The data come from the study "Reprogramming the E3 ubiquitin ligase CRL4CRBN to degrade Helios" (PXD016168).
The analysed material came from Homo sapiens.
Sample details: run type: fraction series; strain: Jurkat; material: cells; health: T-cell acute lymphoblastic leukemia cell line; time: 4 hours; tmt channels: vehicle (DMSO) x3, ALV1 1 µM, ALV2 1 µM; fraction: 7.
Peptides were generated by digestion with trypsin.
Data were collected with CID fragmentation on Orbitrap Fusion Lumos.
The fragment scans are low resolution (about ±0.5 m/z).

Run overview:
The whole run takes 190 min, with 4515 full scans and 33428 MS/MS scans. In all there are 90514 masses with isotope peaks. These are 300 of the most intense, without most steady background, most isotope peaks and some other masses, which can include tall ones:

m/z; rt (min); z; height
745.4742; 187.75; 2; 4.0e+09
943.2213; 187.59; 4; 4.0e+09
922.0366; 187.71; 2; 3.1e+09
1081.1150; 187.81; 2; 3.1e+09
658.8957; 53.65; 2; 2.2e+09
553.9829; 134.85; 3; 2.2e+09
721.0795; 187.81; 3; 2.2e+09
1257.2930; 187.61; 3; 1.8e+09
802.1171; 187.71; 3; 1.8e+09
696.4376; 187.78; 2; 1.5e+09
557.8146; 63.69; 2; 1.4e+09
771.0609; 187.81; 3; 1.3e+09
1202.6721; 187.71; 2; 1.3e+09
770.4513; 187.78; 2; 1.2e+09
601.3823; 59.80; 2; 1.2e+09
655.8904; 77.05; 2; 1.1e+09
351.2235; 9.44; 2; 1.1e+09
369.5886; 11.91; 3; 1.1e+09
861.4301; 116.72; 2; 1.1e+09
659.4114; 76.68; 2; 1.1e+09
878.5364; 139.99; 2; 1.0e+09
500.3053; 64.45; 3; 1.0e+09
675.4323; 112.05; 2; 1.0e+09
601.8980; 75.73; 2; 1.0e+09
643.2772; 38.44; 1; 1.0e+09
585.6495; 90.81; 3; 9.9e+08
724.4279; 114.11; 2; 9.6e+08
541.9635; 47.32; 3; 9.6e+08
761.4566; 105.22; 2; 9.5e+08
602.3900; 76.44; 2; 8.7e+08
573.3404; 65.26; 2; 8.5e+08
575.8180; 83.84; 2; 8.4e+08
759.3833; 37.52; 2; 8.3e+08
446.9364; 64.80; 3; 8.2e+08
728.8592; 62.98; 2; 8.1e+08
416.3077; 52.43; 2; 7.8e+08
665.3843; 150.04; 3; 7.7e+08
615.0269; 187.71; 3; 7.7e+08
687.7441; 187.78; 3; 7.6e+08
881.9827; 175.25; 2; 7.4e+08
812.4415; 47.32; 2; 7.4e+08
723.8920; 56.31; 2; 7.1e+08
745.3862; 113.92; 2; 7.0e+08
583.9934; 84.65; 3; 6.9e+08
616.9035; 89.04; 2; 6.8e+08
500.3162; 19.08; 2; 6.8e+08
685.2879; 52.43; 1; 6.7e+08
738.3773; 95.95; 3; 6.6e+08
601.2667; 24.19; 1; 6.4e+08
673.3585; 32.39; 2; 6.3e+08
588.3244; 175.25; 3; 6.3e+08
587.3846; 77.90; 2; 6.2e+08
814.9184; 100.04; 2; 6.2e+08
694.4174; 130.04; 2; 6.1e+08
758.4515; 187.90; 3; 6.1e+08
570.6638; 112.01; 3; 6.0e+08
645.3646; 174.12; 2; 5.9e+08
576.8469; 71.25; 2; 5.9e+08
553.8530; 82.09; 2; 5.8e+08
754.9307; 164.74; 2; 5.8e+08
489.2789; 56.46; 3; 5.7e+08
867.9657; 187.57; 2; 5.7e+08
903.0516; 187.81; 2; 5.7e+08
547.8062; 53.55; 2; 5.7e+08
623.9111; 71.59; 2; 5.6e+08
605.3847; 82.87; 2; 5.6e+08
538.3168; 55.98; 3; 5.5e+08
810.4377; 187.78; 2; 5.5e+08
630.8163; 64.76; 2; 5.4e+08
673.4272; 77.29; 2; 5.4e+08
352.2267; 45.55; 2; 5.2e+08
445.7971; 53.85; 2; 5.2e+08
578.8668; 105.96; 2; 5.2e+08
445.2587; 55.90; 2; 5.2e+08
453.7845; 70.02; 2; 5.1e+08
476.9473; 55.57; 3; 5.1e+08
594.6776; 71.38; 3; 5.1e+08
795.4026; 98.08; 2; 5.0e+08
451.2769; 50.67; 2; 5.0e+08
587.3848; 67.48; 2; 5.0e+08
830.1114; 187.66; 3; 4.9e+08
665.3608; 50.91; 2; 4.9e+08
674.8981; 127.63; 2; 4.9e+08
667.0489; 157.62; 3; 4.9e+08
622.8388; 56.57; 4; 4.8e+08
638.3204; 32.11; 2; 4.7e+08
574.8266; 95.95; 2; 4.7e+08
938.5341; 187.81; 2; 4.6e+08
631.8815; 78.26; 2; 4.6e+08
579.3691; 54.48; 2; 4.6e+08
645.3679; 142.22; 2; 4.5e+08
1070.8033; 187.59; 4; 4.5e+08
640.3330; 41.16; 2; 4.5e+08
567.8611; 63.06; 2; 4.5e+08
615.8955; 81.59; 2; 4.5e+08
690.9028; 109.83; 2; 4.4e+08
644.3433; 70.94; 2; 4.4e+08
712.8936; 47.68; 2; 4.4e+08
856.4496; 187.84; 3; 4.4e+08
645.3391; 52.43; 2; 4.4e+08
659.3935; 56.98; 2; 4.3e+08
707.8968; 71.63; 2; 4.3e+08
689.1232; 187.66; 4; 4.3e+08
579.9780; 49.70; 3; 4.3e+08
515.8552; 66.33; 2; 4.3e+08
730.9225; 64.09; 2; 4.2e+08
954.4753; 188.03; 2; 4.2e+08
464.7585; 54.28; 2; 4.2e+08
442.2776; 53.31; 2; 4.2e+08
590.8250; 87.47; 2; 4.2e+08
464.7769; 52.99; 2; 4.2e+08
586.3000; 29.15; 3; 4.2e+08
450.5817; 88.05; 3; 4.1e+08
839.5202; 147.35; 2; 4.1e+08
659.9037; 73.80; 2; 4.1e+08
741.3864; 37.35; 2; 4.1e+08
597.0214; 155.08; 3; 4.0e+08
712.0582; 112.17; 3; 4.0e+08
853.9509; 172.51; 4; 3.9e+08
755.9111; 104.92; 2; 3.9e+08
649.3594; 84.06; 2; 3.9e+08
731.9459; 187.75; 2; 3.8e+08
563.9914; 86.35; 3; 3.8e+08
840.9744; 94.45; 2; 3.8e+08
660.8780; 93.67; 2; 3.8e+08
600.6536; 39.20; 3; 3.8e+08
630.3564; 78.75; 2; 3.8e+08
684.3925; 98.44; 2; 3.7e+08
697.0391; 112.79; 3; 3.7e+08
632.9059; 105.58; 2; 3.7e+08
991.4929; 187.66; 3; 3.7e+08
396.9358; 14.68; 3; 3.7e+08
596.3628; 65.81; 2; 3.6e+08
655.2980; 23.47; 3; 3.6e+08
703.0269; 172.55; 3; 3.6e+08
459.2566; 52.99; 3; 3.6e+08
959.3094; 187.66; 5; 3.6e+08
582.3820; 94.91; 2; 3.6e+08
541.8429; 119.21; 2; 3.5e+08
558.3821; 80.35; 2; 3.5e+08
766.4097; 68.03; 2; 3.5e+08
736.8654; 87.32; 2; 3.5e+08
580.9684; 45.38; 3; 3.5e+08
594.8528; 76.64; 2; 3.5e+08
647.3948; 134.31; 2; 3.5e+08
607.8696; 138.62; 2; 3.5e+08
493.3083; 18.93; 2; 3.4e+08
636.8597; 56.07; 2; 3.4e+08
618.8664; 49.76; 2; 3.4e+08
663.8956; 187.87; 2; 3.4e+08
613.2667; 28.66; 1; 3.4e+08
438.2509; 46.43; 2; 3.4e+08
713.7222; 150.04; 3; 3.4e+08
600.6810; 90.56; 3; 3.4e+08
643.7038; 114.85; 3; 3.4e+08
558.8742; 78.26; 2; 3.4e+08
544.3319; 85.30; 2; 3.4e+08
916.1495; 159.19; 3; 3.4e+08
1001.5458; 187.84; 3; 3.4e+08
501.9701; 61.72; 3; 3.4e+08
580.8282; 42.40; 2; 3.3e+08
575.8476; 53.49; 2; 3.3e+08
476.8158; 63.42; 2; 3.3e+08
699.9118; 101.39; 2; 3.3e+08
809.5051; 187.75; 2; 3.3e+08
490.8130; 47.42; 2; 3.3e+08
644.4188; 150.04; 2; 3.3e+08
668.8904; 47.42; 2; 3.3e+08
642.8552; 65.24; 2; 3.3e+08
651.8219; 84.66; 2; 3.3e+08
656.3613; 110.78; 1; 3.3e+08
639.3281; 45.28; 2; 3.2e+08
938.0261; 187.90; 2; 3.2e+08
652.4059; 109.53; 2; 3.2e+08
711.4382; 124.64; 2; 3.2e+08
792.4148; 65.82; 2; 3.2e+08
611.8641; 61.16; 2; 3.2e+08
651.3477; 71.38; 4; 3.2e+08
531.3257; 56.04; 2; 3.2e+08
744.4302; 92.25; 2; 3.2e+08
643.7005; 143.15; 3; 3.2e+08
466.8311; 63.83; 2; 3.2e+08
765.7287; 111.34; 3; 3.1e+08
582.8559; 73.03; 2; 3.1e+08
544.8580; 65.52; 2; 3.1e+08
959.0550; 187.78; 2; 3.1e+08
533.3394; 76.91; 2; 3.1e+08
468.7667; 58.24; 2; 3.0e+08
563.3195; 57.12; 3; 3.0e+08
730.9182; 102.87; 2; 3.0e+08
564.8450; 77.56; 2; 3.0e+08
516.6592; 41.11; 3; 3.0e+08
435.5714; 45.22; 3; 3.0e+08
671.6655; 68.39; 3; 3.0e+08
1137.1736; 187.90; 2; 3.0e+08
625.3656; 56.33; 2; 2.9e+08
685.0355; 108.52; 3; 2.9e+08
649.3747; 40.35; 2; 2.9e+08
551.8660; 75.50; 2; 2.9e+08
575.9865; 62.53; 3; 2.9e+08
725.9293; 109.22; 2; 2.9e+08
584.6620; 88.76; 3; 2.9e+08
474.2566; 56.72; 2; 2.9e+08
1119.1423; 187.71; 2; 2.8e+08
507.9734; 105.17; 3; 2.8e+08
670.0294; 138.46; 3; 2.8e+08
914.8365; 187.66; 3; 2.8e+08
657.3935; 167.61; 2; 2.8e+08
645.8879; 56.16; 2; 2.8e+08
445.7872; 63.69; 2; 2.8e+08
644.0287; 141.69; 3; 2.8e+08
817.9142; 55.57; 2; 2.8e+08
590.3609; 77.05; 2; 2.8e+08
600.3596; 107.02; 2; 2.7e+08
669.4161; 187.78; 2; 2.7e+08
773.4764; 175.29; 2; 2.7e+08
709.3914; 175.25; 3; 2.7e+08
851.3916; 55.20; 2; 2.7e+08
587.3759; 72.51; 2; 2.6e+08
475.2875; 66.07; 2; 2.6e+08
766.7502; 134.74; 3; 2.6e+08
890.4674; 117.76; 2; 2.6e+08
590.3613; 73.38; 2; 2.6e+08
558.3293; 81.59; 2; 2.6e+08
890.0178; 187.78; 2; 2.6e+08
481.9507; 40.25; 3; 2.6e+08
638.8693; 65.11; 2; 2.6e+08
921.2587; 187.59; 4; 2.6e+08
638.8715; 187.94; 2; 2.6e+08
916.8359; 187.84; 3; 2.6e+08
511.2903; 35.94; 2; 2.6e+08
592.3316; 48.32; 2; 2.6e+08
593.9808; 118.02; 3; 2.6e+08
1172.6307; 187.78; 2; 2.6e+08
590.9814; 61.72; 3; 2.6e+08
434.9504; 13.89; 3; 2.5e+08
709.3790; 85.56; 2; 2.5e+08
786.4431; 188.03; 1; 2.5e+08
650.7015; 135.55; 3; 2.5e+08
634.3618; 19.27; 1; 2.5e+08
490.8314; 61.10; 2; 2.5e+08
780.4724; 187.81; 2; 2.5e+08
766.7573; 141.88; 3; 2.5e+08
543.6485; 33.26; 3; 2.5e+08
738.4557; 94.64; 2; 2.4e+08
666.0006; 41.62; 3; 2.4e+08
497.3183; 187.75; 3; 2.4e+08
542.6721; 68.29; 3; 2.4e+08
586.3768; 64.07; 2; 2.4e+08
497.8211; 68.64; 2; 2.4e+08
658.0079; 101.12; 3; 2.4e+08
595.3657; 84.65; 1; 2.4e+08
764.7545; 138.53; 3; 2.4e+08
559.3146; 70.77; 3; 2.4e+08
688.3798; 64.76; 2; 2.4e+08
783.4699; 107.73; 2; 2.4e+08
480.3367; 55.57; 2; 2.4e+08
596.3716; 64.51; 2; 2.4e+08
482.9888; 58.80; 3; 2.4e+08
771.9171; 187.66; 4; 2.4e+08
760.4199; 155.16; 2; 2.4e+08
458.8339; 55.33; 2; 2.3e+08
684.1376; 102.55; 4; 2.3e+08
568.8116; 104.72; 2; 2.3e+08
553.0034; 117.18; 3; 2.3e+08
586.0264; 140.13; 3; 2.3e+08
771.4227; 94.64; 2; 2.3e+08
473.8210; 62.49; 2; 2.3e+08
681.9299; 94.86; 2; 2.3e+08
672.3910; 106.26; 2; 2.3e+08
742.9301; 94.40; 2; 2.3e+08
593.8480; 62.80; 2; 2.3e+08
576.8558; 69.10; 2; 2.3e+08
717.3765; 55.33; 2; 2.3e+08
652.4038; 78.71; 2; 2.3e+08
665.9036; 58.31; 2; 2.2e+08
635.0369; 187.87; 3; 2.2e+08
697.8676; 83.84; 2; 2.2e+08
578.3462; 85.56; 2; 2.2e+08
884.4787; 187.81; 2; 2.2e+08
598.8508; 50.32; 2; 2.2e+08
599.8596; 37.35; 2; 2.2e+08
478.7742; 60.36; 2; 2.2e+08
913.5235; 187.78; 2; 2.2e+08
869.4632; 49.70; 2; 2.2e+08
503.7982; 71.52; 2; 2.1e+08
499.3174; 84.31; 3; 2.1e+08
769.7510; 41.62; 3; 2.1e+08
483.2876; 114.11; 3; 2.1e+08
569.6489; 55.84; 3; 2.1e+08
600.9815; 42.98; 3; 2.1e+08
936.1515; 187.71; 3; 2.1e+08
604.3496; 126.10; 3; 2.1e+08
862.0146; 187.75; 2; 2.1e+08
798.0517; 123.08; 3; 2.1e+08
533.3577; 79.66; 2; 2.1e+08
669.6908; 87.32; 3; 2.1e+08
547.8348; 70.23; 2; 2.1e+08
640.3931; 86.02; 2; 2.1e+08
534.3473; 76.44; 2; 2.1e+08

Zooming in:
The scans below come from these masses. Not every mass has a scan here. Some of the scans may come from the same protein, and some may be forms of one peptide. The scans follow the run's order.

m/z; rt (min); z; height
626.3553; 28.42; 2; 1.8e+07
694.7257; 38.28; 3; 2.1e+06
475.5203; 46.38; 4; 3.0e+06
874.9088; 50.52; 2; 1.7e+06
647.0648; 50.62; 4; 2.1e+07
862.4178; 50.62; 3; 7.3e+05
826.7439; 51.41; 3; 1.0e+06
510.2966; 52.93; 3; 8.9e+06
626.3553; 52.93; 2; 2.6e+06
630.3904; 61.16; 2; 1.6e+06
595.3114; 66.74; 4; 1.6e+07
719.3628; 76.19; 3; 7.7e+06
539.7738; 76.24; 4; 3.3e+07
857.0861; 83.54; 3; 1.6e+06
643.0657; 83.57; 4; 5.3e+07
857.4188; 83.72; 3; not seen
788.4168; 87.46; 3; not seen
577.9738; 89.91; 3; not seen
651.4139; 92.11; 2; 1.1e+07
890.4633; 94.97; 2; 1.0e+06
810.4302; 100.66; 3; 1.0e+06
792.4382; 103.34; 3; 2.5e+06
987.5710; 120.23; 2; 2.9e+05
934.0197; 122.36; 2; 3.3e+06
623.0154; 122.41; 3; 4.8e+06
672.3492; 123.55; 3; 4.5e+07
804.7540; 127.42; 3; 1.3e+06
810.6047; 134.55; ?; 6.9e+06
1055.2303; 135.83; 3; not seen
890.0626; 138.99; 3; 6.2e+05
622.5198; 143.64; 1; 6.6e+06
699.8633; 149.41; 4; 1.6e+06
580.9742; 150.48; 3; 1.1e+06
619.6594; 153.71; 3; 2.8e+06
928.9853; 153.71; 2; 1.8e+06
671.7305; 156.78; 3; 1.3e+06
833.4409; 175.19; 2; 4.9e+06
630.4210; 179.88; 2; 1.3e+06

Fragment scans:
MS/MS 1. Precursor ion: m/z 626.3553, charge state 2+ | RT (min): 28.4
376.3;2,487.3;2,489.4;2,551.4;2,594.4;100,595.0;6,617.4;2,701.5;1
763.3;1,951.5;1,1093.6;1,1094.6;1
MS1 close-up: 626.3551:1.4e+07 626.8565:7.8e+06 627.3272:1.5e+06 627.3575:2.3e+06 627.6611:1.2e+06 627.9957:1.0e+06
First choice: [+229.1629]-AGEM[+15.9949]ELK[+229.1629] [fairly confident]
Protein: DNA topoisomerase 2-alpha (TOP2A, P11388)
Assignments: 376.3: y1, 489.4: y2, 487.3: b3, 763.3: b5

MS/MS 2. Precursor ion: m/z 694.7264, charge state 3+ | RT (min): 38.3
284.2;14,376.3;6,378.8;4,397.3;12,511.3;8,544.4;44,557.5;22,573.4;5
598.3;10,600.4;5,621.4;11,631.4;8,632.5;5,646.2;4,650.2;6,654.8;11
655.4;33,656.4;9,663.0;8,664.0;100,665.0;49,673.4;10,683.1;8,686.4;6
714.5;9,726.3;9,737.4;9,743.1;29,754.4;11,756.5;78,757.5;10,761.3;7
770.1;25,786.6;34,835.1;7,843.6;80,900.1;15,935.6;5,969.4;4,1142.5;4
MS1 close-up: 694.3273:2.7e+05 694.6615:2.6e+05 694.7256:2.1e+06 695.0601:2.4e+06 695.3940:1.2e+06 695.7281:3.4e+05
First choice: DPALNSGVSQK[+229.1629]PDPAK[+229.1629] [confident]
Protein: DNA topoisomerase 2-alpha (TOP2A, P11388)
Assignments: 376.3: y1, 544.4: y3, 756.5: y5, 378.8: y5^2, 557.5: y6^2, 621.4: y7^2, 714.5: y9^2, 743.1: y10^2, 786.6: y11^2, 843.6: y12^2, 900.1: y13^2, 600.4: y13^3, 935.6: y14^2, 284.2: b3, 397.3: b4, 511.3: b5, 598.3: b6, 655.4: b7, 754.4: b8, 969.4: b10, 664.0: b11^2, 770.1: b13^2, 737.4: b8-NH3, 654.8: b11-H2O^2, 656.4: b7 isotope, 757.5: y5 isotope

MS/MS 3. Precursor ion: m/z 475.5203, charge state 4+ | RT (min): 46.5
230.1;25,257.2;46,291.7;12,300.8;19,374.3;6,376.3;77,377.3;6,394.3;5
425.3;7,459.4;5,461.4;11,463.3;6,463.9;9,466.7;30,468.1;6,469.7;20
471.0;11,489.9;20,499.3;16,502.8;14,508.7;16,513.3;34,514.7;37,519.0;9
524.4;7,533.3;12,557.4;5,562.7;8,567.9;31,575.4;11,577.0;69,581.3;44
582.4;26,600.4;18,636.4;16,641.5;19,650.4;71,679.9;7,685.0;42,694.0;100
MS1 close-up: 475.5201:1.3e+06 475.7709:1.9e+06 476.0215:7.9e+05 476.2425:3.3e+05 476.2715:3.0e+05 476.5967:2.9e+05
First choice: [+229.1629]-DK[+229.1629]FESSFSHK[+229.1629] [confident]
Protein: Ubiquitin-like modifier-activating enzyme 6 (UBA6, A0AVT1)
Assignments: 376.3: y1, 513.3: y2, 257.2: y2^2, 600.4: y3, 300.8: y3^2, 374.3: y4^2, 461.4: y6^2, 425.3: b3^2, 489.9: b4^2, 533.3: b5^2, 577.0: b6^2, 650.4: b7^2, 694.0: b8^2, 508.7: b9^3, 524.4: b5-H2O^2, 567.9: b6-H2O^2, 641.5: b7-H2O^2, 685.0: b8-H2O^2, 377.3: y1 isotope

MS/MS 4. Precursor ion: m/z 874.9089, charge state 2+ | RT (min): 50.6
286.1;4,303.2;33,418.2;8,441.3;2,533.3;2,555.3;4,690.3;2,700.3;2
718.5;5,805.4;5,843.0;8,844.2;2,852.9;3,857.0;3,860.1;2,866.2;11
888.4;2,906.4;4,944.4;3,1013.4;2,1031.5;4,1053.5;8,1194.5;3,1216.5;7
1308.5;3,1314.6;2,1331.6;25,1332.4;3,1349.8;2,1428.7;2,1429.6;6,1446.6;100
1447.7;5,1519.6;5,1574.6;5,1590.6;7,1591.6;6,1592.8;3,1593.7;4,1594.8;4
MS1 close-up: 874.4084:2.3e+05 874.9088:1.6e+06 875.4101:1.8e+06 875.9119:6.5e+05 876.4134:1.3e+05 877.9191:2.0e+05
First choice: [+229.1629]-PNNYSTFYDDQR [confident]
Protein: FK506-binding protein 15 (FKBP15, Q5T1M5)
Assignments: 303.2: y2, 418.2: y3, 533.3: y4, 944.4: y7, 1031.5: y8, 1194.5: y9, 1308.5: y10, 441.3: b2, 555.3: b3, 718.5: b4, 805.4: b5, 906.4: b6, 1053.5: b7, 1216.5: b8, 1331.6: b9, 1446.6: b10, 1574.6: b11, 286.1: y2-NH3, 1013.4: y8-H2O, 700.3: b4-H2O, 888.4: b6-H2O, 1314.6: b9-NH3, 1428.7: b10-H2O, 1429.6: b10-NH3, 690.3: a4, 866.2: precursor-H2O^2, 1332.4: b9 isotope, 1447.7: b10 isotope

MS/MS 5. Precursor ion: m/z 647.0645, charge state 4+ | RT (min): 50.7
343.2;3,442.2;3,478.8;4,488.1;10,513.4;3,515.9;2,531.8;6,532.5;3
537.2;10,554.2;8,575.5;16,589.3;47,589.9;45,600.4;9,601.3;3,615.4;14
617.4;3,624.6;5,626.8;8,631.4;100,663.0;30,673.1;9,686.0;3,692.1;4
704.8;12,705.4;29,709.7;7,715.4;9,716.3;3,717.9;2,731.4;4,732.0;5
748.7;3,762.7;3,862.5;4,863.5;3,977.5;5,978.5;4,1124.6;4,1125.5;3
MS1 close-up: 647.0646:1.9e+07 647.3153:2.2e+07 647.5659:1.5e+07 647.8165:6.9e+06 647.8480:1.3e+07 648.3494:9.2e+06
First choice: [+229.1629]-SK[+229.1629]GESDDFHM[+15.9949]DFDSAVAPR [confident]
Protein: DNA topoisomerase 2-alpha (TOP2A, P11388)
Assignments: 343.2: y3, 442.2: y4, 513.4: y5, 600.4: y6, 715.4: y7, 977.5: y9, 1124.6: y10, 631.4: y11^2, 704.8: y12^2, 531.8: b6^2, 589.3: b7^2, 488.1: b9^3, 537.2: b10^3, 575.5: b11^3, 663.0: b8^2 or b13^3, 601.3: y6 isotope, 716.3: y7 isotope, 978.5: y9 isotope

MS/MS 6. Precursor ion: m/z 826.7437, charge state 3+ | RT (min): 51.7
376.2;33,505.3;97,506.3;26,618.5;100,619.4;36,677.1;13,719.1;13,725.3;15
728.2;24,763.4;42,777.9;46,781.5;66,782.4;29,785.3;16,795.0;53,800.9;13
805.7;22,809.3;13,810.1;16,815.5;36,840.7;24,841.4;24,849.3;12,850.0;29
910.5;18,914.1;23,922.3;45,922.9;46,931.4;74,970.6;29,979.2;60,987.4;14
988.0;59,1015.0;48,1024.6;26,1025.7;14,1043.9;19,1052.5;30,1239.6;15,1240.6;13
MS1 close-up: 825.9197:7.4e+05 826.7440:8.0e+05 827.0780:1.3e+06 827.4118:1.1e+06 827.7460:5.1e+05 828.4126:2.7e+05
First choice: LHISPSNM[+15.9949]TNQNTNEYLEK[+229.1629] [confident]
Protein: Histone deacetylase 1 (HDAC1, Q13547)
Assignments: 376.2: y1, 505.3: y2, 618.5: y3, 781.5: y4, 910.5: y5, 1024.6: y6, 922.9: y13^2, 1015.0: y15^2, 728.2: b13^2, 785.3: b14^2, 849.3: b15^2, 987.4: b17^2, 719.1: b13-H2O^2, 1239.6: y8 or b11, 506.3: y2 isotope, 619.4: y3 isotope, 782.4: y4 isotope, 1025.7: y6 isotope

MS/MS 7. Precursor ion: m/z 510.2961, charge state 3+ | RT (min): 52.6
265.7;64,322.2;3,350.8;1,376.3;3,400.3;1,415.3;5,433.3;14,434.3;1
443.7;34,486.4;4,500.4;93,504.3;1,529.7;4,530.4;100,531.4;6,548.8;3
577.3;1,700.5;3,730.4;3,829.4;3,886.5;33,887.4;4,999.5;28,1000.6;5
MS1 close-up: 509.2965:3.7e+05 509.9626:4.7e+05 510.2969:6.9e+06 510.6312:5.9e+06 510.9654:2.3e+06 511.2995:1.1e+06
First choice: [+229.1629]-QDEQVGLPGK[+229.1629] [confident]
Protein: DNA topoisomerase 2-alpha (TOP2A, P11388)
Assignments: 376.3: y1, 433.3: y2, 530.4: y3, 265.7: y3^2, 322.2: y4^2, 700.5: y5, 730.4: b4, 829.4: b5, 886.5: b6, 443.7: b6^2, 999.5: b7, 500.4: b7^2, 548.8: b8^2, 434.3: y2 isotope, 531.4: y3 isotope, 887.4: b6 isotope, 1000.6: b7 isotope

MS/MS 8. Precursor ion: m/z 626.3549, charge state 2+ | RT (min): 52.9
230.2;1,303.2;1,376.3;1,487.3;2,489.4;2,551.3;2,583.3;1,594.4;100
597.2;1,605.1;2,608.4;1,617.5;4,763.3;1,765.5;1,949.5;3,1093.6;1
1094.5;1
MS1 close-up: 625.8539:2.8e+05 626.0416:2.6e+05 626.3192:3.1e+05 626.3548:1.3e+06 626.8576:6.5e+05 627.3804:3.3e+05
Same precursor as scan 1, but 24 min later. The peaks in common include scan 1's b3, b5, y1 and y2.
First choice: [+229.1629]-AGEM[+15.9949]ELK[+229.1629] [leaning]
Protein: DNA topoisomerase 2-alpha (TOP2A, P11388), if the peptide is right
Assignments: 376.3: y1, 489.4: y2, 487.3: b3, 763.3: b5, 617.5: precursor-H2O^2

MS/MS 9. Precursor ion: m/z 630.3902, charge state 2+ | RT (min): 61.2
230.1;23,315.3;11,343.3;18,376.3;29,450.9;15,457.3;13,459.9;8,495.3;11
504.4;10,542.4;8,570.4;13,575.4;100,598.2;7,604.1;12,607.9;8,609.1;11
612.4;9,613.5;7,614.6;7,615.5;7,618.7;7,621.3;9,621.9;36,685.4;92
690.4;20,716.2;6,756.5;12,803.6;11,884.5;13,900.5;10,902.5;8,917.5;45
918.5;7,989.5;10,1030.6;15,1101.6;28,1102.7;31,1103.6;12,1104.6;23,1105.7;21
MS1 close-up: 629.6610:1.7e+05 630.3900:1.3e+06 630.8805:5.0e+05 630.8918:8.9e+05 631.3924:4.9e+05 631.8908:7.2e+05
First choice: [+229.1629]-INLDAQK[+229.1629] [confident]
Protein: Centrosomal protein of 290 kDa (CEP290, O15078)
Assignments: 376.3: y1, 504.4: y2, 575.4: y3, 690.4: y4, 803.6: y5, 917.5: y6, 343.3: b1, 457.3: b2, 570.4: b3, 685.4: b4, 756.5: b5, 884.5: b6, 900.5: y6-NH3, 315.3: a1, 542.4: a3, 621.3: precursor-H2O^2, 918.5: y6 isotope

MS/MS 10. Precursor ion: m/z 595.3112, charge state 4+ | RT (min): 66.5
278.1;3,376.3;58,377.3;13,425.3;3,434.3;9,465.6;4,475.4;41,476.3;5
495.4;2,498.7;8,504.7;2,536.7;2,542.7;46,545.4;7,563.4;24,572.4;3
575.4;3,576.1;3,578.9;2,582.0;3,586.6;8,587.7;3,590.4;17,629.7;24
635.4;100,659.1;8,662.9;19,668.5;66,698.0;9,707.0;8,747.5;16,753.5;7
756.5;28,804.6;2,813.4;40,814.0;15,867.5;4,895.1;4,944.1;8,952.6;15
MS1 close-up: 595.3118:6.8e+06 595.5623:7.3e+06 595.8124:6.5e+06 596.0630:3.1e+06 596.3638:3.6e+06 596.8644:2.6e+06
First choice: [+229.1629]-M[+15.9949]FPHHSITESVNYDVK[+229.1629] [confident]
Protein: Nuclear pore complex protein Nup133 (NUP133, Q8WUM0)
Assignments: 376.3: y1, 475.4: y2, 590.4: y3, 753.5: y4, 867.5: y5, 434.3: y5^2, 586.6: y13^3, 707.0: b10^2, 756.5: b11^2, 813.4: b12^2, 542.7: b12^3, 895.1: b13^2, 952.6: b14^2, 635.4: b14^3, 572.4: y3-H2O, 698.0: b10-H2O^2, 747.5: b11-H2O^2, 804.6: b12-H2O^2, 476.3: y2 isotope

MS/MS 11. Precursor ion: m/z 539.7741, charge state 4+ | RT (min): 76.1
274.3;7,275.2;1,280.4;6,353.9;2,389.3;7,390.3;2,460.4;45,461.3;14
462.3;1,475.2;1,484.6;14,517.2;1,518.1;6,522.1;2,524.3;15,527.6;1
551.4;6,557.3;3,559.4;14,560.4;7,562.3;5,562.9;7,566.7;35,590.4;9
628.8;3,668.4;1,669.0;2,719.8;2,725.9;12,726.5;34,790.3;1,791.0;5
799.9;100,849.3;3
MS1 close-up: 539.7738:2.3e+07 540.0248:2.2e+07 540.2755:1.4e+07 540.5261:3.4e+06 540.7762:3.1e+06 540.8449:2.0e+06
First choice: [+229.1629]-HSQHYQIPDDFVADVR [confident]
Protein: E3 ubiquitin-protein ligase TRIM33 (TRIM33, Q9UPN9)
Assignments: 274.3: y2, 389.3: y3, 460.4: y4, 559.4: y5, 280.4: y5^2, 353.9: y6^2, 725.9: b10^2, 484.6: b10^3, 849.3: b12^2, 566.7: b12^3, 590.4: b13^3, 390.3: y3 isotope, 461.3: y4 isotope, 560.4: y5 isotope

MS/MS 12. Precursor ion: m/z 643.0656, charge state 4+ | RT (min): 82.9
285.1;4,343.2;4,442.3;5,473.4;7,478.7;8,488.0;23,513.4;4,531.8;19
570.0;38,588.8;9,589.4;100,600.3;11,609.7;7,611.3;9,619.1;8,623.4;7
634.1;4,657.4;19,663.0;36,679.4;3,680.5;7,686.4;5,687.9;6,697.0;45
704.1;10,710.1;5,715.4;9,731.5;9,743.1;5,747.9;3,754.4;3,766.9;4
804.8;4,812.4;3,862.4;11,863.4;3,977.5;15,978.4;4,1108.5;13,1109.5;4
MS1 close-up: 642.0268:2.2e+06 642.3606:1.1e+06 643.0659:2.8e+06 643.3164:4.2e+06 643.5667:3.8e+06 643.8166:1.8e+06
Compared with scan 5, this peptide measures about 16.00 Da lighter. Recurring here: that scan's b7^2, b9^3, y3, y4, y5, y6, y7 and y9. Shifted by that mass, divided by the ion's charge: that scan's b11^3 to 570.0, y10 to 1108.5, y11^2 to 623.4, y12^2 to 697.0.
First choice: [+229.1629]-SK[+229.1629]GESDDFHMDFDSAVAPR [confident]
Protein: DNA topoisomerase 2-alpha (TOP2A, P11388)
Assignments: 343.2: y3, 442.3: y4, 513.4: y5, 600.3: y6, 715.4: y7, 862.4: y8, 977.5: y9, 1108.5: y10, 623.4: y11^2, 697.0: y12^2, 754.4: y13^2, 589.4: b7^2, 663.0: b8^2, 488.0: b9^3, 570.0: b11^3, 619.1: b12^3, 687.9: y12-H2O^2, 531.8: b6^2 or b10^3, 657.4: b2-NH3 or b13^3, 731.5: b3 or b9^2, 863.4: y8 isotope, 978.4: y9 isotope, 1109.5: y10 isotope

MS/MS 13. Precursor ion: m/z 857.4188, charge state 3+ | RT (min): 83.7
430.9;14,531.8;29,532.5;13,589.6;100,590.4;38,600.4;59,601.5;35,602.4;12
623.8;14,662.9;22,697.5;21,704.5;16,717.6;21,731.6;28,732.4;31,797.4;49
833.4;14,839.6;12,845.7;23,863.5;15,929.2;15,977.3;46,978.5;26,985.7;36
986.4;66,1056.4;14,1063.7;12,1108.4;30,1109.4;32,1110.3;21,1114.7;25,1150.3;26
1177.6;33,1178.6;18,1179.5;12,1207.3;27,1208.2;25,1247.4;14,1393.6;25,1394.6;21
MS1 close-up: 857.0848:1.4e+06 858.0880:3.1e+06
First choice: [+229.1629]-SK[+229.1629]GESDDFHMDFDSAVAPR selected as M+1 [fairly confident]
Protein: DNA topoisomerase 2-alpha (TOP2A, P11388)
Assignments: 600.4: y6, 977.3: y9, 1108.4: y10, 623.8: y11^2, 430.9: b4^2, 1177.6: b7, 589.6: b7^2, 662.9: b8^2, 797.4: b10^2, 985.7: b13^2, 531.8: b6^2 or b10^3, 731.6: b3 or b9^2, 978.5: y9 isotope, 1178.6: b7 isotope

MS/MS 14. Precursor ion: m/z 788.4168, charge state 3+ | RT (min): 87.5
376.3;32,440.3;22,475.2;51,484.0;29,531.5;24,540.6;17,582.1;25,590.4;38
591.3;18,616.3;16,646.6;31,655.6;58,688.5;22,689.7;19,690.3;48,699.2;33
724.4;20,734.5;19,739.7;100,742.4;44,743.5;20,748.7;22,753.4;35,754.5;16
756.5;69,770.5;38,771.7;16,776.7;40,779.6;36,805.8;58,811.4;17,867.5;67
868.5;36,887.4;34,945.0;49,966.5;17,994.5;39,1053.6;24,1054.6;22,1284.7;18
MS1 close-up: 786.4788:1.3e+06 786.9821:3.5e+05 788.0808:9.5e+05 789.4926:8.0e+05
Relative to scan 10, the neutral mass is about 14.99 Da lighter. Recurring here: scan 10's y1, y2, y3 and y4. Moved by the same mass, divided by the ion's charge: scan 10's b11^2 to 748.7, b12^2 to 805.8, b13^2 to 887.4, b14^2 to 945.0.
First choice: [+229.1629]-MFPHHSITESVN[+0.9840]YDVK[+229.1629] [fairly confident]
Protein: Nuclear pore complex protein Nup133 (NUP133, Q8WUM0)
Assignments: 376.3: y1, 475.2: y2, 590.4: y3, 753.4: y4, 868.5: y5, 1054.6: y7, 1284.7: y9, 811.4: y12^2, 742.4: b4, 440.3: b5^2, 966.5: b6, 484.0: b6^2, 540.6: b7^2, 655.6: b9^2, 748.7: b11^2, 805.8: b12^2, 887.4: b13^2, 945.0: b14^2, 994.5: b15^2, 724.4: b4-H2O, 582.1: b8-H2O^2, 646.6: b9-H2O^2, 699.2: b10^2 or y10^2, 591.3: y3 isotope, 743.5: b4 isotope, 754.5: y4 isotope

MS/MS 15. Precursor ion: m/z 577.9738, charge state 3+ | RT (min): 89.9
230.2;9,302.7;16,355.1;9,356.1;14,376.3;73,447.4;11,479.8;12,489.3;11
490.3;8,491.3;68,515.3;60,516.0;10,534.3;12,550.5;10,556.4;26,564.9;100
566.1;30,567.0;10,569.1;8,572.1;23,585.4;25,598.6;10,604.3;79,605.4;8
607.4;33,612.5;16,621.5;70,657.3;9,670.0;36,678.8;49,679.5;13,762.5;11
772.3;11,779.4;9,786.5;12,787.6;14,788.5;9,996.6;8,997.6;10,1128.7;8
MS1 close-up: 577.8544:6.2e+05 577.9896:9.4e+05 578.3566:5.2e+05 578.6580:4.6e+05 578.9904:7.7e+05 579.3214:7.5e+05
First choice: unknown

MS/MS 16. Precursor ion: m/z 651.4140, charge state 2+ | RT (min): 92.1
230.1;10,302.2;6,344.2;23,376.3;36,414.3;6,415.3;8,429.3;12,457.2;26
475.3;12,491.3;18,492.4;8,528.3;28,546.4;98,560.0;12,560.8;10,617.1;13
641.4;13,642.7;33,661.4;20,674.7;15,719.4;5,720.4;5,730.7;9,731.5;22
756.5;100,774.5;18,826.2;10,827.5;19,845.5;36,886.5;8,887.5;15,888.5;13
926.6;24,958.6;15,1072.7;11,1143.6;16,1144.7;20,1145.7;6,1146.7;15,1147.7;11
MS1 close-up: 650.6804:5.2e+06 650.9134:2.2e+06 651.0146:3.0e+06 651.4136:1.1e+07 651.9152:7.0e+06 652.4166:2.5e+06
First choice: [+229.1629]-NIALDAVK[+229.1629] [confident]
Protein: T-complex protein 1 subunit gamma (CCT3, P49368)
Assignments: 376.3: y1, 475.3: y2, 546.4: y3, 661.4: y4, 774.5: y5, 845.5: y6, 958.6: y7, 344.2: b1, 457.2: b2, 528.3: b3, 641.4: b4, 756.5: b5, 827.5: b6, 926.6: b7, 414.3: y6-H2O^2, 429.3: a2, 642.7: precursor-H2O^2

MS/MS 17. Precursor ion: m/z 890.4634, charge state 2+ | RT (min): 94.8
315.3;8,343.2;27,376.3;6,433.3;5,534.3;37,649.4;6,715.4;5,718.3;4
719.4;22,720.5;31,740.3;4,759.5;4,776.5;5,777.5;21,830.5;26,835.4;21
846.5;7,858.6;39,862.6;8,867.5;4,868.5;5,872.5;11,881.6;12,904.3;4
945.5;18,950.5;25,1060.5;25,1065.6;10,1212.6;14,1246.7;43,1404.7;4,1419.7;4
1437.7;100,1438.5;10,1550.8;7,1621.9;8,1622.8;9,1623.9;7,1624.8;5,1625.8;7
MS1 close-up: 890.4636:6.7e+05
First choice: [+229.1629]-LPQFDDDADTGK[+229.1629] [confident]
Protein: Zinc finger HIT domain-containing protein 1 (ZNHIT1, O43257)
Assignments: 376.3: y1, 433.3: y2, 534.3: y3, 649.4: y4, 720.5: y5, 835.4: y6, 950.5: y7, 1065.6: y8, 1212.6: y9, 1437.7: y11, 719.4: y11^2, 343.2: b1, 715.4: b4, 830.5: b5, 945.5: b6, 1060.5: b7, 1246.7: b9, 1404.7: b11, 1419.7: y11-H2O, 315.3: a1, 881.6: precursor-H2O^2, 1438.5: y11 isotope

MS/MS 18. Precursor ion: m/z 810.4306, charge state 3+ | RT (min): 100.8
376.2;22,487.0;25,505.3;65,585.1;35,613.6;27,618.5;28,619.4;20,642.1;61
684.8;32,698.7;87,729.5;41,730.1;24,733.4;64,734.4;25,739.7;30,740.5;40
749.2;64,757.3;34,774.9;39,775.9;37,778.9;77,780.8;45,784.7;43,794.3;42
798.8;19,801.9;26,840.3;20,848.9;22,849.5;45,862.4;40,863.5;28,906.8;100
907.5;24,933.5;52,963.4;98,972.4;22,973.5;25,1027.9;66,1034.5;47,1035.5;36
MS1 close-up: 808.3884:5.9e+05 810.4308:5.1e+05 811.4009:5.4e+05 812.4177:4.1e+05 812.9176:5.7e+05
First choice: [+229.1629]-FHQDQSPVGGLTAEDIEK[+229.1629] [confident]
Protein: Atypical kinase COQ8A, mitochondrial (COQ8A, Q8NI60)
Assignments: 376.2: y1, 505.3: y2, 618.5: y3, 733.4: y4, 862.4: y5, 933.5: y6, 1034.5: y7, 729.5: y12^2, 757.3: b4, 972.4: b6, 487.0: b6^2, 613.6: b9^2, 642.1: b10^2, 698.7: b11^2, 749.2: b12^2, 784.7: b13^2, 848.9: b14^2, 906.8: b15^2, 963.4: b16^2, 1027.9: b17^2, 840.3: b14-NH3^2 or b14-H2O^2, 734.4: y4 isotope, 863.5: y5 isotope, 1035.5: y7 isotope

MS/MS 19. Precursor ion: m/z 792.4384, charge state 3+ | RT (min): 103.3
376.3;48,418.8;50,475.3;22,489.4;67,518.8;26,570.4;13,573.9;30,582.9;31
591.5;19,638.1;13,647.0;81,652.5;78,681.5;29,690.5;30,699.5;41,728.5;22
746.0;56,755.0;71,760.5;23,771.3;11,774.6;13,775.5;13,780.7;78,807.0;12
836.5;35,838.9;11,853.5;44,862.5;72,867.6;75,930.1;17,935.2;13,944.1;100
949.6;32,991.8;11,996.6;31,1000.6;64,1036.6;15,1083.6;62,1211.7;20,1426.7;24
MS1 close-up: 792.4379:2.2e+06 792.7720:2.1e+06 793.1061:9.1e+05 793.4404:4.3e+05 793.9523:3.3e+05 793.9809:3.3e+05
First choice: [+229.1629]-QVLEHLSQQSESQYLK[+229.1629] [confident]
Protein: E3 ubiquitin-protein ligase HACE1 (HACE1, Q8IYU2)
Assignments: 376.3: y1, 489.4: y2, 652.5: y3, 780.7: y4, 867.6: y5, 996.6: y6, 1083.6: y7, 1211.7: y8, 1426.7: y10, 838.9: y12^2, 570.4: b3, 699.5: b4, 836.5: b5, 418.8: b5^2, 949.6: b6, 475.3: b6^2, 1036.6: b7, 518.8: b7^2, 582.9: b8^2, 647.0: b9^2, 690.5: b10^2, 755.0: b11^2, 862.5: b13^2, 944.1: b14^2, 1000.6: b15^2, 573.9: b8-H2O^2, 638.1: b9-H2O^2, 746.0: b11-H2O^2, 853.5: b13-H2O^2, 935.2: b14-H2O^2, 991.8: b15-H2O^2, 681.5: b10-H2O^2 or b4-H2O

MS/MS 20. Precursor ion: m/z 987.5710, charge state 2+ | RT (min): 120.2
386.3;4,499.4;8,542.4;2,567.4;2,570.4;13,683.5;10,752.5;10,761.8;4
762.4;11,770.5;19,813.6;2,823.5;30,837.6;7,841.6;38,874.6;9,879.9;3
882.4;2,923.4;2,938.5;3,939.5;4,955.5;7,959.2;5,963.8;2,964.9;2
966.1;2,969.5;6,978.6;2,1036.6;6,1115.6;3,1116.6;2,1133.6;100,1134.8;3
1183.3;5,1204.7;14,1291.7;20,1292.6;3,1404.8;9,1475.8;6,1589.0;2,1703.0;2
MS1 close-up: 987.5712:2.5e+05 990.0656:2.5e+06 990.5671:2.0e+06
First choice: [+229.1629]-GVLALSAPPGPATAGAAAPR [confident]
Protein: Zinc finger protein ZXDC (ZXDC, Q2QGD7)
Assignments: 882.4: y10, 939.5: y11, 1036.6: y12, 1133.6: y13, 567.4: y13^2, 1204.7: y14, 1291.7: y15, 1404.8: y16, 1475.8: y17, 1589.0: y18, 386.3: b2, 499.4: b3, 570.4: b4, 683.5: b5, 770.5: b6, 841.6: b7, 938.5: b8, 1703.0: b18, 1115.6: y13-H2O, 752.5: b6-H2O, 823.5: b7-H2O, 813.6: a7, 978.6: precursor-H2O^2, 1134.8: y13 isotope, 1292.6: y15 isotope

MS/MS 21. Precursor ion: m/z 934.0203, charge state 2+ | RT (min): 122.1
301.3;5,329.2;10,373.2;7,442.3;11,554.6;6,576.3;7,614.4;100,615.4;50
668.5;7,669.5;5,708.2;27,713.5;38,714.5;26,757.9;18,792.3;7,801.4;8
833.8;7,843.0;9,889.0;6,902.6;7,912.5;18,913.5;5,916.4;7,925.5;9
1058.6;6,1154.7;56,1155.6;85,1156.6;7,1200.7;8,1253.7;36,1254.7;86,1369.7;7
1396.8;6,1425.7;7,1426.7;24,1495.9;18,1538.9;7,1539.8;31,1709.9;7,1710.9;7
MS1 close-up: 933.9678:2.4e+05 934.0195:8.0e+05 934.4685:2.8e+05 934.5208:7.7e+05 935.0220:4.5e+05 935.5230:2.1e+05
First choice: [+229.1629]-VLGDVPGAC[+57.0215]TPVVPTR [fairly confident]
Protein: Zinc finger HIT domain-containing protein 2 (ZNHIT2, Q9UHR6)
Assignments: 373.2: y3, 668.5: y6, 1154.7: y11, 1253.7: y12, 1425.7: y14, 1538.9: y15, 329.2: b1, 442.3: b2, 614.4: b4, 713.5: b5, 912.5: y8-NH3, 301.3: a1, 615.4: b4 isotope, 913.5: y8-NH3 isotope

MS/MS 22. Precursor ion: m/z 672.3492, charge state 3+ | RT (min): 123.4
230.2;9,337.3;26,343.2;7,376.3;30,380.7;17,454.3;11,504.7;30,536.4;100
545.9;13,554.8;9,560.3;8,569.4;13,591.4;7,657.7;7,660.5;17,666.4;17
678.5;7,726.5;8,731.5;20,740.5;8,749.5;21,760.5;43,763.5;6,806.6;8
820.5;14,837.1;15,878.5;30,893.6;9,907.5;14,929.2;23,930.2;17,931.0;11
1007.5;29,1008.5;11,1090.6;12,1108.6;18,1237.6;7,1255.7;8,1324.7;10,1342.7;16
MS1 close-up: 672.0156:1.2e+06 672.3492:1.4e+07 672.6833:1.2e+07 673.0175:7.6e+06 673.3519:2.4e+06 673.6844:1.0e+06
First choice: [+229.1629]-LFTSAEETFSHC[+57.0215]K[+229.1629] [confident]
Protein: Protein arginine N-methyltransferase 3 (PRMT3, O60678)
Assignments: 376.3: y1, 536.4: y2, 760.5: y4, 380.7: y4^2, 907.5: y5, 454.3: y5^2, 569.4: y7^2, 763.5: y11^2, 837.1: y12^2, 343.2: b1, 591.4: b3, 678.5: b4, 749.5: b5, 878.5: b6, 1007.5: b7, 1108.6: b8, 554.8: b8^2, 1255.7: b9, 1342.7: b10, 740.5: b11^2, 820.5: b12^2, 560.3: y7-H2O^2, 1090.6: b8-H2O, 545.9: b8-H2O^2, 1237.6: b9-H2O, 1324.7: b10-H2O, 337.3: y3^2 or y6^3, 504.7: y6^2 or b7^2, 660.5: b4-H2O or y9-H2O^2, 731.5: b11-H2O^2 or b5-H2O, 666.4: precursor-H2O^3

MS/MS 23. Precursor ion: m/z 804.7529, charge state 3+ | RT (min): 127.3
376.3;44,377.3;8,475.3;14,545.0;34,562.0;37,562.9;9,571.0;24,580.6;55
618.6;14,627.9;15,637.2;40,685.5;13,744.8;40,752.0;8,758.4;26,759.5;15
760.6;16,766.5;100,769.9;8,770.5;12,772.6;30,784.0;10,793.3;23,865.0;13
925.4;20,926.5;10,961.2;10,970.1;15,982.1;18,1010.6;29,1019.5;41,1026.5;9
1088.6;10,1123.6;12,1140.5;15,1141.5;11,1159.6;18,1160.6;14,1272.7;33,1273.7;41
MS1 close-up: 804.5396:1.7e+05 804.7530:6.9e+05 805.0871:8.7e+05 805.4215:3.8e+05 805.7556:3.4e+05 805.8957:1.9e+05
First choice: [+229.1629]-SNSLSEQLAINTS[+79.9663]PDAVK[+229.1629] [fairly confident]
Protein: FK506-binding protein 15 (FKBP15, Q5T1M5)
Assignments: 376.3: y1, 475.3: y2, 758.4: y5, 925.4: y6, 1026.5: y7, 1140.5: y8, 571.0: y8^2, 1088.6: b8, 545.0: b8^2, 1159.6: b9, 580.6: b9^2, 1272.7: b10, 637.2: b10^2, 744.8: b12^2, 1123.6: y8-NH3, 618.6: y9-H2O^2, 772.6: precursor-H3PO4^3, 377.3: y1 isotope, 759.5: y5 isotope, 926.5: y6 isotope, 1141.5: y8 isotope, 1160.6: b9 isotope

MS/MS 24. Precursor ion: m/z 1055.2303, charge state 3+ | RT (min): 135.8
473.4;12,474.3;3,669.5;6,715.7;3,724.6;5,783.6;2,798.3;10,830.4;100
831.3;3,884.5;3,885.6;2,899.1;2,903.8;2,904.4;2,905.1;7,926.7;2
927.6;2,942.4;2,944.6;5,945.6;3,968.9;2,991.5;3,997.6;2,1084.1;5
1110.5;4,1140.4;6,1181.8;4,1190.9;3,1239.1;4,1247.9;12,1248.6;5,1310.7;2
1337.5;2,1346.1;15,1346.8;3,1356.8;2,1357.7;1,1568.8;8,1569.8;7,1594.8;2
First choice: [+229.1629]-GSVPLSSSPPATHFPDETEITNPVPK[+229.1629] selected as M+1 [fairly confident]
Protein: DNA topoisomerase 2-alpha (TOP2A, P11388)
Assignments: 669.5: y4, 783.6: y5, 884.5: y6, 997.6: y7, 1356.8: y10, 1568.8: y12, 944.6: b8, 1310.7: b12, 724.6: b13^2, 1594.8: b14, 798.3: b14^2, 1140.4: b20^2, 1190.9: b21^2, 1247.9: b22^2, 473.4: y2 or b3, 1346.1: y23^2 or b24^2, 885.6: y6 isotope, 945.6: b8 isotope, 1357.7: y10 isotope, 1569.8: y12 isotope

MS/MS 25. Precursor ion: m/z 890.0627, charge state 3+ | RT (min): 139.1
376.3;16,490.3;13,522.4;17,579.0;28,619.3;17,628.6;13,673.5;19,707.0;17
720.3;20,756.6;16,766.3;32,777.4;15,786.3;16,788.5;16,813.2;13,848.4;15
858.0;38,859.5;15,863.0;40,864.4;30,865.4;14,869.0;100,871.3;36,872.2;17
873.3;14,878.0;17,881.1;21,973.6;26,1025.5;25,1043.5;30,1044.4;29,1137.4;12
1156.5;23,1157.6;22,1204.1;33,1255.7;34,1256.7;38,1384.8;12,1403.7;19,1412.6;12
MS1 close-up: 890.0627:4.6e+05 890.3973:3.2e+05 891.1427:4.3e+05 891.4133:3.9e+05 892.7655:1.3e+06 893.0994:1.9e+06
First choice: [+229.1629]-YC[+57.0215]DFDILVQM[+15.9949]C[+57.0215]EQTDNQSR selected as M+1 [fairly confident]
Protein: Nuclear pore complex protein Nup133 (NUP133, Q8WUM0)
Assignments: 619.3: y5, 720.3: y6, 848.4: y7, 1137.4: y9, 1412.6: y11, 707.0: y11^2, 756.6: y12^2, 813.2: y13^2, 1043.5: b6, 522.4: b6^2, 1156.5: b7, 579.0: b7^2, 1255.7: b8, 766.3: b10^2

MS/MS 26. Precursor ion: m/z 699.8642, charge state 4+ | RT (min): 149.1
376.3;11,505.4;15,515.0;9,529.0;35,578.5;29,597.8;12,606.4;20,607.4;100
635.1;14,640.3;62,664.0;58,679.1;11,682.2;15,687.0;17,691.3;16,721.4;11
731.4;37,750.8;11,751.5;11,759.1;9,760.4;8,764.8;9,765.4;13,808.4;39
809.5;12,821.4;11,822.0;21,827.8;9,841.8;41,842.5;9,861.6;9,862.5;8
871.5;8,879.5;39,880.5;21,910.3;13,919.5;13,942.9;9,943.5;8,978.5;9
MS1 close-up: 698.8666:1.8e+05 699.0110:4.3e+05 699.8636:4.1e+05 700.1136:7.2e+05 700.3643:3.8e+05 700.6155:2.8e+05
First choice: [+229.1629]-TLSC[+57.0215]LDHVISYYHVASDTEK[+229.1629] [confident]
Protein: Exocyst complex component 7 (EXOC7, Q9UPT5)
Assignments: 376.3: y1, 505.4: y2, 606.4: y3, 721.4: y4, 808.4: y5, 879.5: y6, 978.5: y7, 821.4: y12^2, 691.3: b4, 919.5: b6, 529.0: b7^2, 578.5: b8^2, 635.1: b9^2, 841.8: b12^2, 910.3: b13^2, 607.4: b13^3, 664.0: b15^3, 731.4: b17^3, 640.3: b14^3 or y9^2, 764.8: y11^2 or b18^3, 809.5: y5 isotope, 880.5: y6 isotope

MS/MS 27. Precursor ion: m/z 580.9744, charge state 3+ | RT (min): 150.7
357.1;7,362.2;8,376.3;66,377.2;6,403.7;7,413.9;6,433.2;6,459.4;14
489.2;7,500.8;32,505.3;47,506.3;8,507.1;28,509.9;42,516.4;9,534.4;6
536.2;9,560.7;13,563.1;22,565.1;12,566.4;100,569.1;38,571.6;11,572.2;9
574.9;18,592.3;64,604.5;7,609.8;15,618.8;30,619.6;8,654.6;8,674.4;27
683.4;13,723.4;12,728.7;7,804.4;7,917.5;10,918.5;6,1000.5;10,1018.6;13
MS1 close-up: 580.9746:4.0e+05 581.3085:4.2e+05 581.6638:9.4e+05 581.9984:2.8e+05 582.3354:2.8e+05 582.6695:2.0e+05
First choice: [+229.1629]-WEVC[+57.0215]LTMSEK[+229.1629] [confident]
Protein: DNA topoisomerase 2-alpha (TOP2A, P11388)
Assignments: 376.3: y1, 505.3: y2, 592.3: y3, 723.4: y4, 362.2: y4^2, 804.4: b4, 917.5: b5, 459.4: b5^2, 1018.6: b6, 509.9: b6^2, 618.8: b8^2, 683.4: b9^2, 403.7: y5-H2O^2, 1000.5: b6-H2O, 500.8: b6-H2O^2, 566.4: b7-H2O^2, 609.8: b8-H2O^2, 674.4: b9-H2O^2, 377.2: y1 isotope, 506.3: y2 isotope, 918.5: b5 isotope

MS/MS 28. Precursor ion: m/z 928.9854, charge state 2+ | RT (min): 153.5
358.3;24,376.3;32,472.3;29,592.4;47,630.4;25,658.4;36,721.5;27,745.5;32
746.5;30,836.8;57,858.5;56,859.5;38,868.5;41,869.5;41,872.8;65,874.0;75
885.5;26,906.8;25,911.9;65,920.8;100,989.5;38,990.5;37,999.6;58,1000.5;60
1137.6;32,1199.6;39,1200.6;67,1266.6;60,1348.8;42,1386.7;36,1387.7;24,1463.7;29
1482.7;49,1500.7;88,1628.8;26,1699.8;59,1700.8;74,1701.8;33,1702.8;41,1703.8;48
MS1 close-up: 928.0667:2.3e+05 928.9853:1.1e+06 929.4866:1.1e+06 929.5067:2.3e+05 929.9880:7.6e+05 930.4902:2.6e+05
First choice: [+229.1629]-QNWSIMFESEK[+229.1629] [confident]
Protein: FK506-binding protein 15 (FKBP15, Q5T1M5)
Assignments: 376.3: y1, 592.4: y3, 721.5: y4, 868.5: y5, 999.6: y6, 1199.6: y8, 358.3: b1, 472.3: b2, 658.4: b3, 745.5: b4, 858.5: b5, 989.5: b6, 1463.7: b10-H2O, 630.4: a3, 859.5: b5 isotope

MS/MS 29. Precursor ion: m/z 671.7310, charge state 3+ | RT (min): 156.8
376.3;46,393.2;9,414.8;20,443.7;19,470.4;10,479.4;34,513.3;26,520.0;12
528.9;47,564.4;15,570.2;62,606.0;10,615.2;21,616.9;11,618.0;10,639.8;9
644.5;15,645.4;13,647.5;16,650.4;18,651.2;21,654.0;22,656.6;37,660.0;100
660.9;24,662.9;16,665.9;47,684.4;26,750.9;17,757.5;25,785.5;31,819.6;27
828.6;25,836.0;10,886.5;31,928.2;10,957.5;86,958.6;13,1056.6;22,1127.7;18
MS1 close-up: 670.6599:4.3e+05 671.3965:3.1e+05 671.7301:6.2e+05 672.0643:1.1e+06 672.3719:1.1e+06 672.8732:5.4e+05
First choice: [+229.1629]-ILTSLAEVATTNGHK[+229.1629] [confident]
Protein: E3 ubiquitin-protein ligase HACE1 (HACE1, Q8IYU2)
Assignments: 376.3: y1, 513.3: y2, 570.2: y3, 684.4: y4, 785.5: y5, 886.5: y6, 836.0: y14^2, 644.5: b4, 757.5: b5, 828.6: b6, 1127.7: b9, 564.4: b9^2, 615.2: b10^2, 750.9: b13^2, 819.6: b14^2, 606.0: b10-H2O^2, 656.6: b11-H2O^2, 470.4: b7-H2O^2 or y7-H2O^2, 479.4: y7^2 or b7^2, 528.9: y8^2 or b8^2, 957.5: y7 or b7, 1056.6: y8 or b8

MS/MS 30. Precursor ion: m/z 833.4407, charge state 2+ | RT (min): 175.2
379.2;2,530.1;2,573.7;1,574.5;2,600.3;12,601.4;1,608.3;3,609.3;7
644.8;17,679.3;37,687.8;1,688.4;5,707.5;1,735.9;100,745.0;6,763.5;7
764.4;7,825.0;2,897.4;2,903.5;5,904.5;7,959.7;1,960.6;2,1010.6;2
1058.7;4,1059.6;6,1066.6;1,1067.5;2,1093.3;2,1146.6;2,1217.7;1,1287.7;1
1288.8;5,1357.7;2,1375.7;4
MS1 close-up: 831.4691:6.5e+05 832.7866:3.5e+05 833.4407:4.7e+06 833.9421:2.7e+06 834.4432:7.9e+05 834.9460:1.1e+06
First choice: [+229.1629]-ADALYPVVSAASIC[+57.0215] [fairly confident]
Protein: Ribonuclease H2 subunit A (RNASEH2A, O75792)
Assignments: 379.2: y3, 608.3: y6, 903.5: y9, 600.3: b4, 763.5: b5, 959.7: b7, 1058.7: b8, 1287.7: b11, 1357.7: b12-NH3, 601.4: b4 isotope

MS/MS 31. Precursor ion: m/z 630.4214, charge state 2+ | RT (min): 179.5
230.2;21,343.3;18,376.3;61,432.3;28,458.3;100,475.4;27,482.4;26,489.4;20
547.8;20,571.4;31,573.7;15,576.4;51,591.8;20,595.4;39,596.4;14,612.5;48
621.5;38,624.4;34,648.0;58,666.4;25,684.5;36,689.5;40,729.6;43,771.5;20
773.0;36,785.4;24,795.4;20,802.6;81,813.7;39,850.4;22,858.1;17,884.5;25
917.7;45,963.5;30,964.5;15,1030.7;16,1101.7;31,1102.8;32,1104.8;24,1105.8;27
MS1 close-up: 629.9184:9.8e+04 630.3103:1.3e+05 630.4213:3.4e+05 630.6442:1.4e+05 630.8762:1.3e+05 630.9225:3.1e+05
First choice: [+229.1629]-LDLLSLK[+229.1629] [fairly confident]; or [+229.1629]-LDIISLK[+229.1629] [doubtful]
The sequence fits with Ile and with Leu.
Protein: Centrosomal protein of 290 kDa (CEP290, O15078) (or a close relative)
Assignments under the best match: 376.3: y1, 489.4: y2, 576.4: y3, 689.5: y4, 802.6: y5, 917.7: y6, 343.3: b1, 458.3: b2, 571.4: b3, 684.5: b4, 771.5: b5, 884.5: b6, 621.5: precursor-H2O^2

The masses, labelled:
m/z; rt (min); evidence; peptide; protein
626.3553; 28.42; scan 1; [+229.1629]-AGEM[+15.9949]ELK[+229.1629]; TOP2A
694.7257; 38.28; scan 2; DPALNSGVSQK[+229.1629]PDPAK[+229.1629]; TOP2A
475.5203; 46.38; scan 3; [+229.1629]-DK[+229.1629]FESSFSHK[+229.1629]; UBA6
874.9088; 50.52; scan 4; [+229.1629]-PNNYSTFYDDQR; FKBP15
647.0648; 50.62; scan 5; [+229.1629]-SK[+229.1629]GESDDFHM[+15.9949]DFDSAVAPR; TOP2A
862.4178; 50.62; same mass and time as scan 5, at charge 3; [+229.1629]-SK[+229.1629]GESDDFHM[+15.9949]DFDSAVAPR; TOP2A
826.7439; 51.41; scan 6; LHISPSNM[+15.9949]TNQNTNEYLEK[+229.1629]; HDAC1
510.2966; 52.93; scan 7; [+229.1629]-QDEQVGLPGK[+229.1629]; TOP2A
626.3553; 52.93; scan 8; [+229.1629]-AGEM[+15.9949]ELK[+229.1629] (uncertain); TOP2A, if the peptide is right
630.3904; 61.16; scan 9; [+229.1629]-INLDAQK[+229.1629]; CEP290
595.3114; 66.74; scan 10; [+229.1629]-M[+15.9949]FPHHSITESVNYDVK[+229.1629]; NUP133
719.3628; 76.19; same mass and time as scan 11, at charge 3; [+229.1629]-HSQHYQIPDDFVADVR; TRIM33
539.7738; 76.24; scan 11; [+229.1629]-HSQHYQIPDDFVADVR; TRIM33
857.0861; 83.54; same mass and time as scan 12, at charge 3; [+229.1629]-SK[+229.1629]GESDDFHMDFDSAVAPR; TOP2A
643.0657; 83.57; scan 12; [+229.1629]-SK[+229.1629]GESDDFHMDFDSAVAPR; TOP2A
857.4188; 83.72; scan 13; [+229.1629]-SK[+229.1629]GESDDFHMDFDSAVAPR selected as M+1; TOP2A
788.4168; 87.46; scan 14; [+229.1629]-MFPHHSITESVN[+0.9840]YDVK[+229.1629]; NUP133
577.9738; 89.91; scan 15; no label; -
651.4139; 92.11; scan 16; [+229.1629]-NIALDAVK[+229.1629]; CCT3
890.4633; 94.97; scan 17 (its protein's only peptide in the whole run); [+229.1629]-LPQFDDDADTGK[+229.1629]; ZNHIT1 (rests on one peptide)
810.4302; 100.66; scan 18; [+229.1629]-FHQDQSPVGGLTAEDIEK[+229.1629]; COQ8A
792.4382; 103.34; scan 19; [+229.1629]-QVLEHLSQQSESQYLK[+229.1629]; HACE1
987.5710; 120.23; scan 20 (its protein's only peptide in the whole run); [+229.1629]-GVLALSAPPGPATAGAAAPR; ZXDC (rests on one peptide)
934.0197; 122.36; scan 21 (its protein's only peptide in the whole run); [+229.1629]-VLGDVPGAC[+57.0215]TPVVPTR; ZNHIT2 (rests on one peptide)
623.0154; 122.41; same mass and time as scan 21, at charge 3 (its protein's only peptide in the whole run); [+229.1629]-VLGDVPGAC[+57.0215]TPVVPTR; ZNHIT2 (rests on one peptide)
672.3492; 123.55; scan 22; [+229.1629]-LFTSAEETFSHC[+57.0215]K[+229.1629]; PRMT3
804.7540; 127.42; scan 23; [+229.1629]-SNSLSEQLAINTS[+79.9663]PDAVK[+229.1629]; FKBP15
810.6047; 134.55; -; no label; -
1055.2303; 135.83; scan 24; [+229.1629]-GSVPLSSSPPATHFPDETEITNPVPK[+229.1629] selected as M+1; TOP2A
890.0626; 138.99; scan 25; [+229.1629]-YC[+57.0215]DFDILVQM[+15.9949]C[+57.0215]EQTDNQSR selected as M+1; NUP133
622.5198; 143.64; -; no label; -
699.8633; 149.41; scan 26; [+229.1629]-TLSC[+57.0215]LDHVISYYHVASDTEK[+229.1629]; EXOC7
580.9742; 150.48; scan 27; [+229.1629]-WEVC[+57.0215]LTMSEK[+229.1629]; TOP2A
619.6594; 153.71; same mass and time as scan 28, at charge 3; [+229.1629]-QNWSIMFESEK[+229.1629]; FKBP15
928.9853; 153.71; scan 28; [+229.1629]-QNWSIMFESEK[+229.1629]; FKBP15
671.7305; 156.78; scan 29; [+229.1629]-ILTSLAEVATTNGHK[+229.1629]; HACE1
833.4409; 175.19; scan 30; [+229.1629]-ADALYPVVSAASIC[+57.0215]; RNASEH2A
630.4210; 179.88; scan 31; [+229.1629]-LDLLSLK[+229.1629]; CEP290 (or a close relative)

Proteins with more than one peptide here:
- Scans 1, 2, 5, 7, 12, 13, 24 and 27: 6 peptides of DNA topoisomerase 2-alpha (TOP2A, P11388). These scans cover residues 201-207, 297-306, 1187-1196, 1386-1411, 1444-1459 and 1491-1509 of its 1531 residues. Scan 8 may belong here too.
- Scans 4, 23 and 28: 3 peptides of FK506-binding protein 15 (FKBP15, Q5T1M5). These scans cover residues 136-158 and 344-361 of its 1219 residues.
- Scans 9 and 31: 2 peptides of Centrosomal protein of 290 kDa (CEP290, O15078). These scans cover residues 594-600 and 1107-1113 of its 2479 residues. 1 of the peptides could also come from a close relative.
- Scans 10, 14 and 25: 2 peptides of Nuclear pore complex protein Nup133 (NUP133, Q8WUM0). These scans cover residues 67-82 and 866-884 of its 1156 residues.
- Scans 19 and 29: 2 peptides of E3 ubiquitin-protein ligase HACE1 (HACE1, Q8IYU2). These scans cover residues 275-305 of its 909 residues.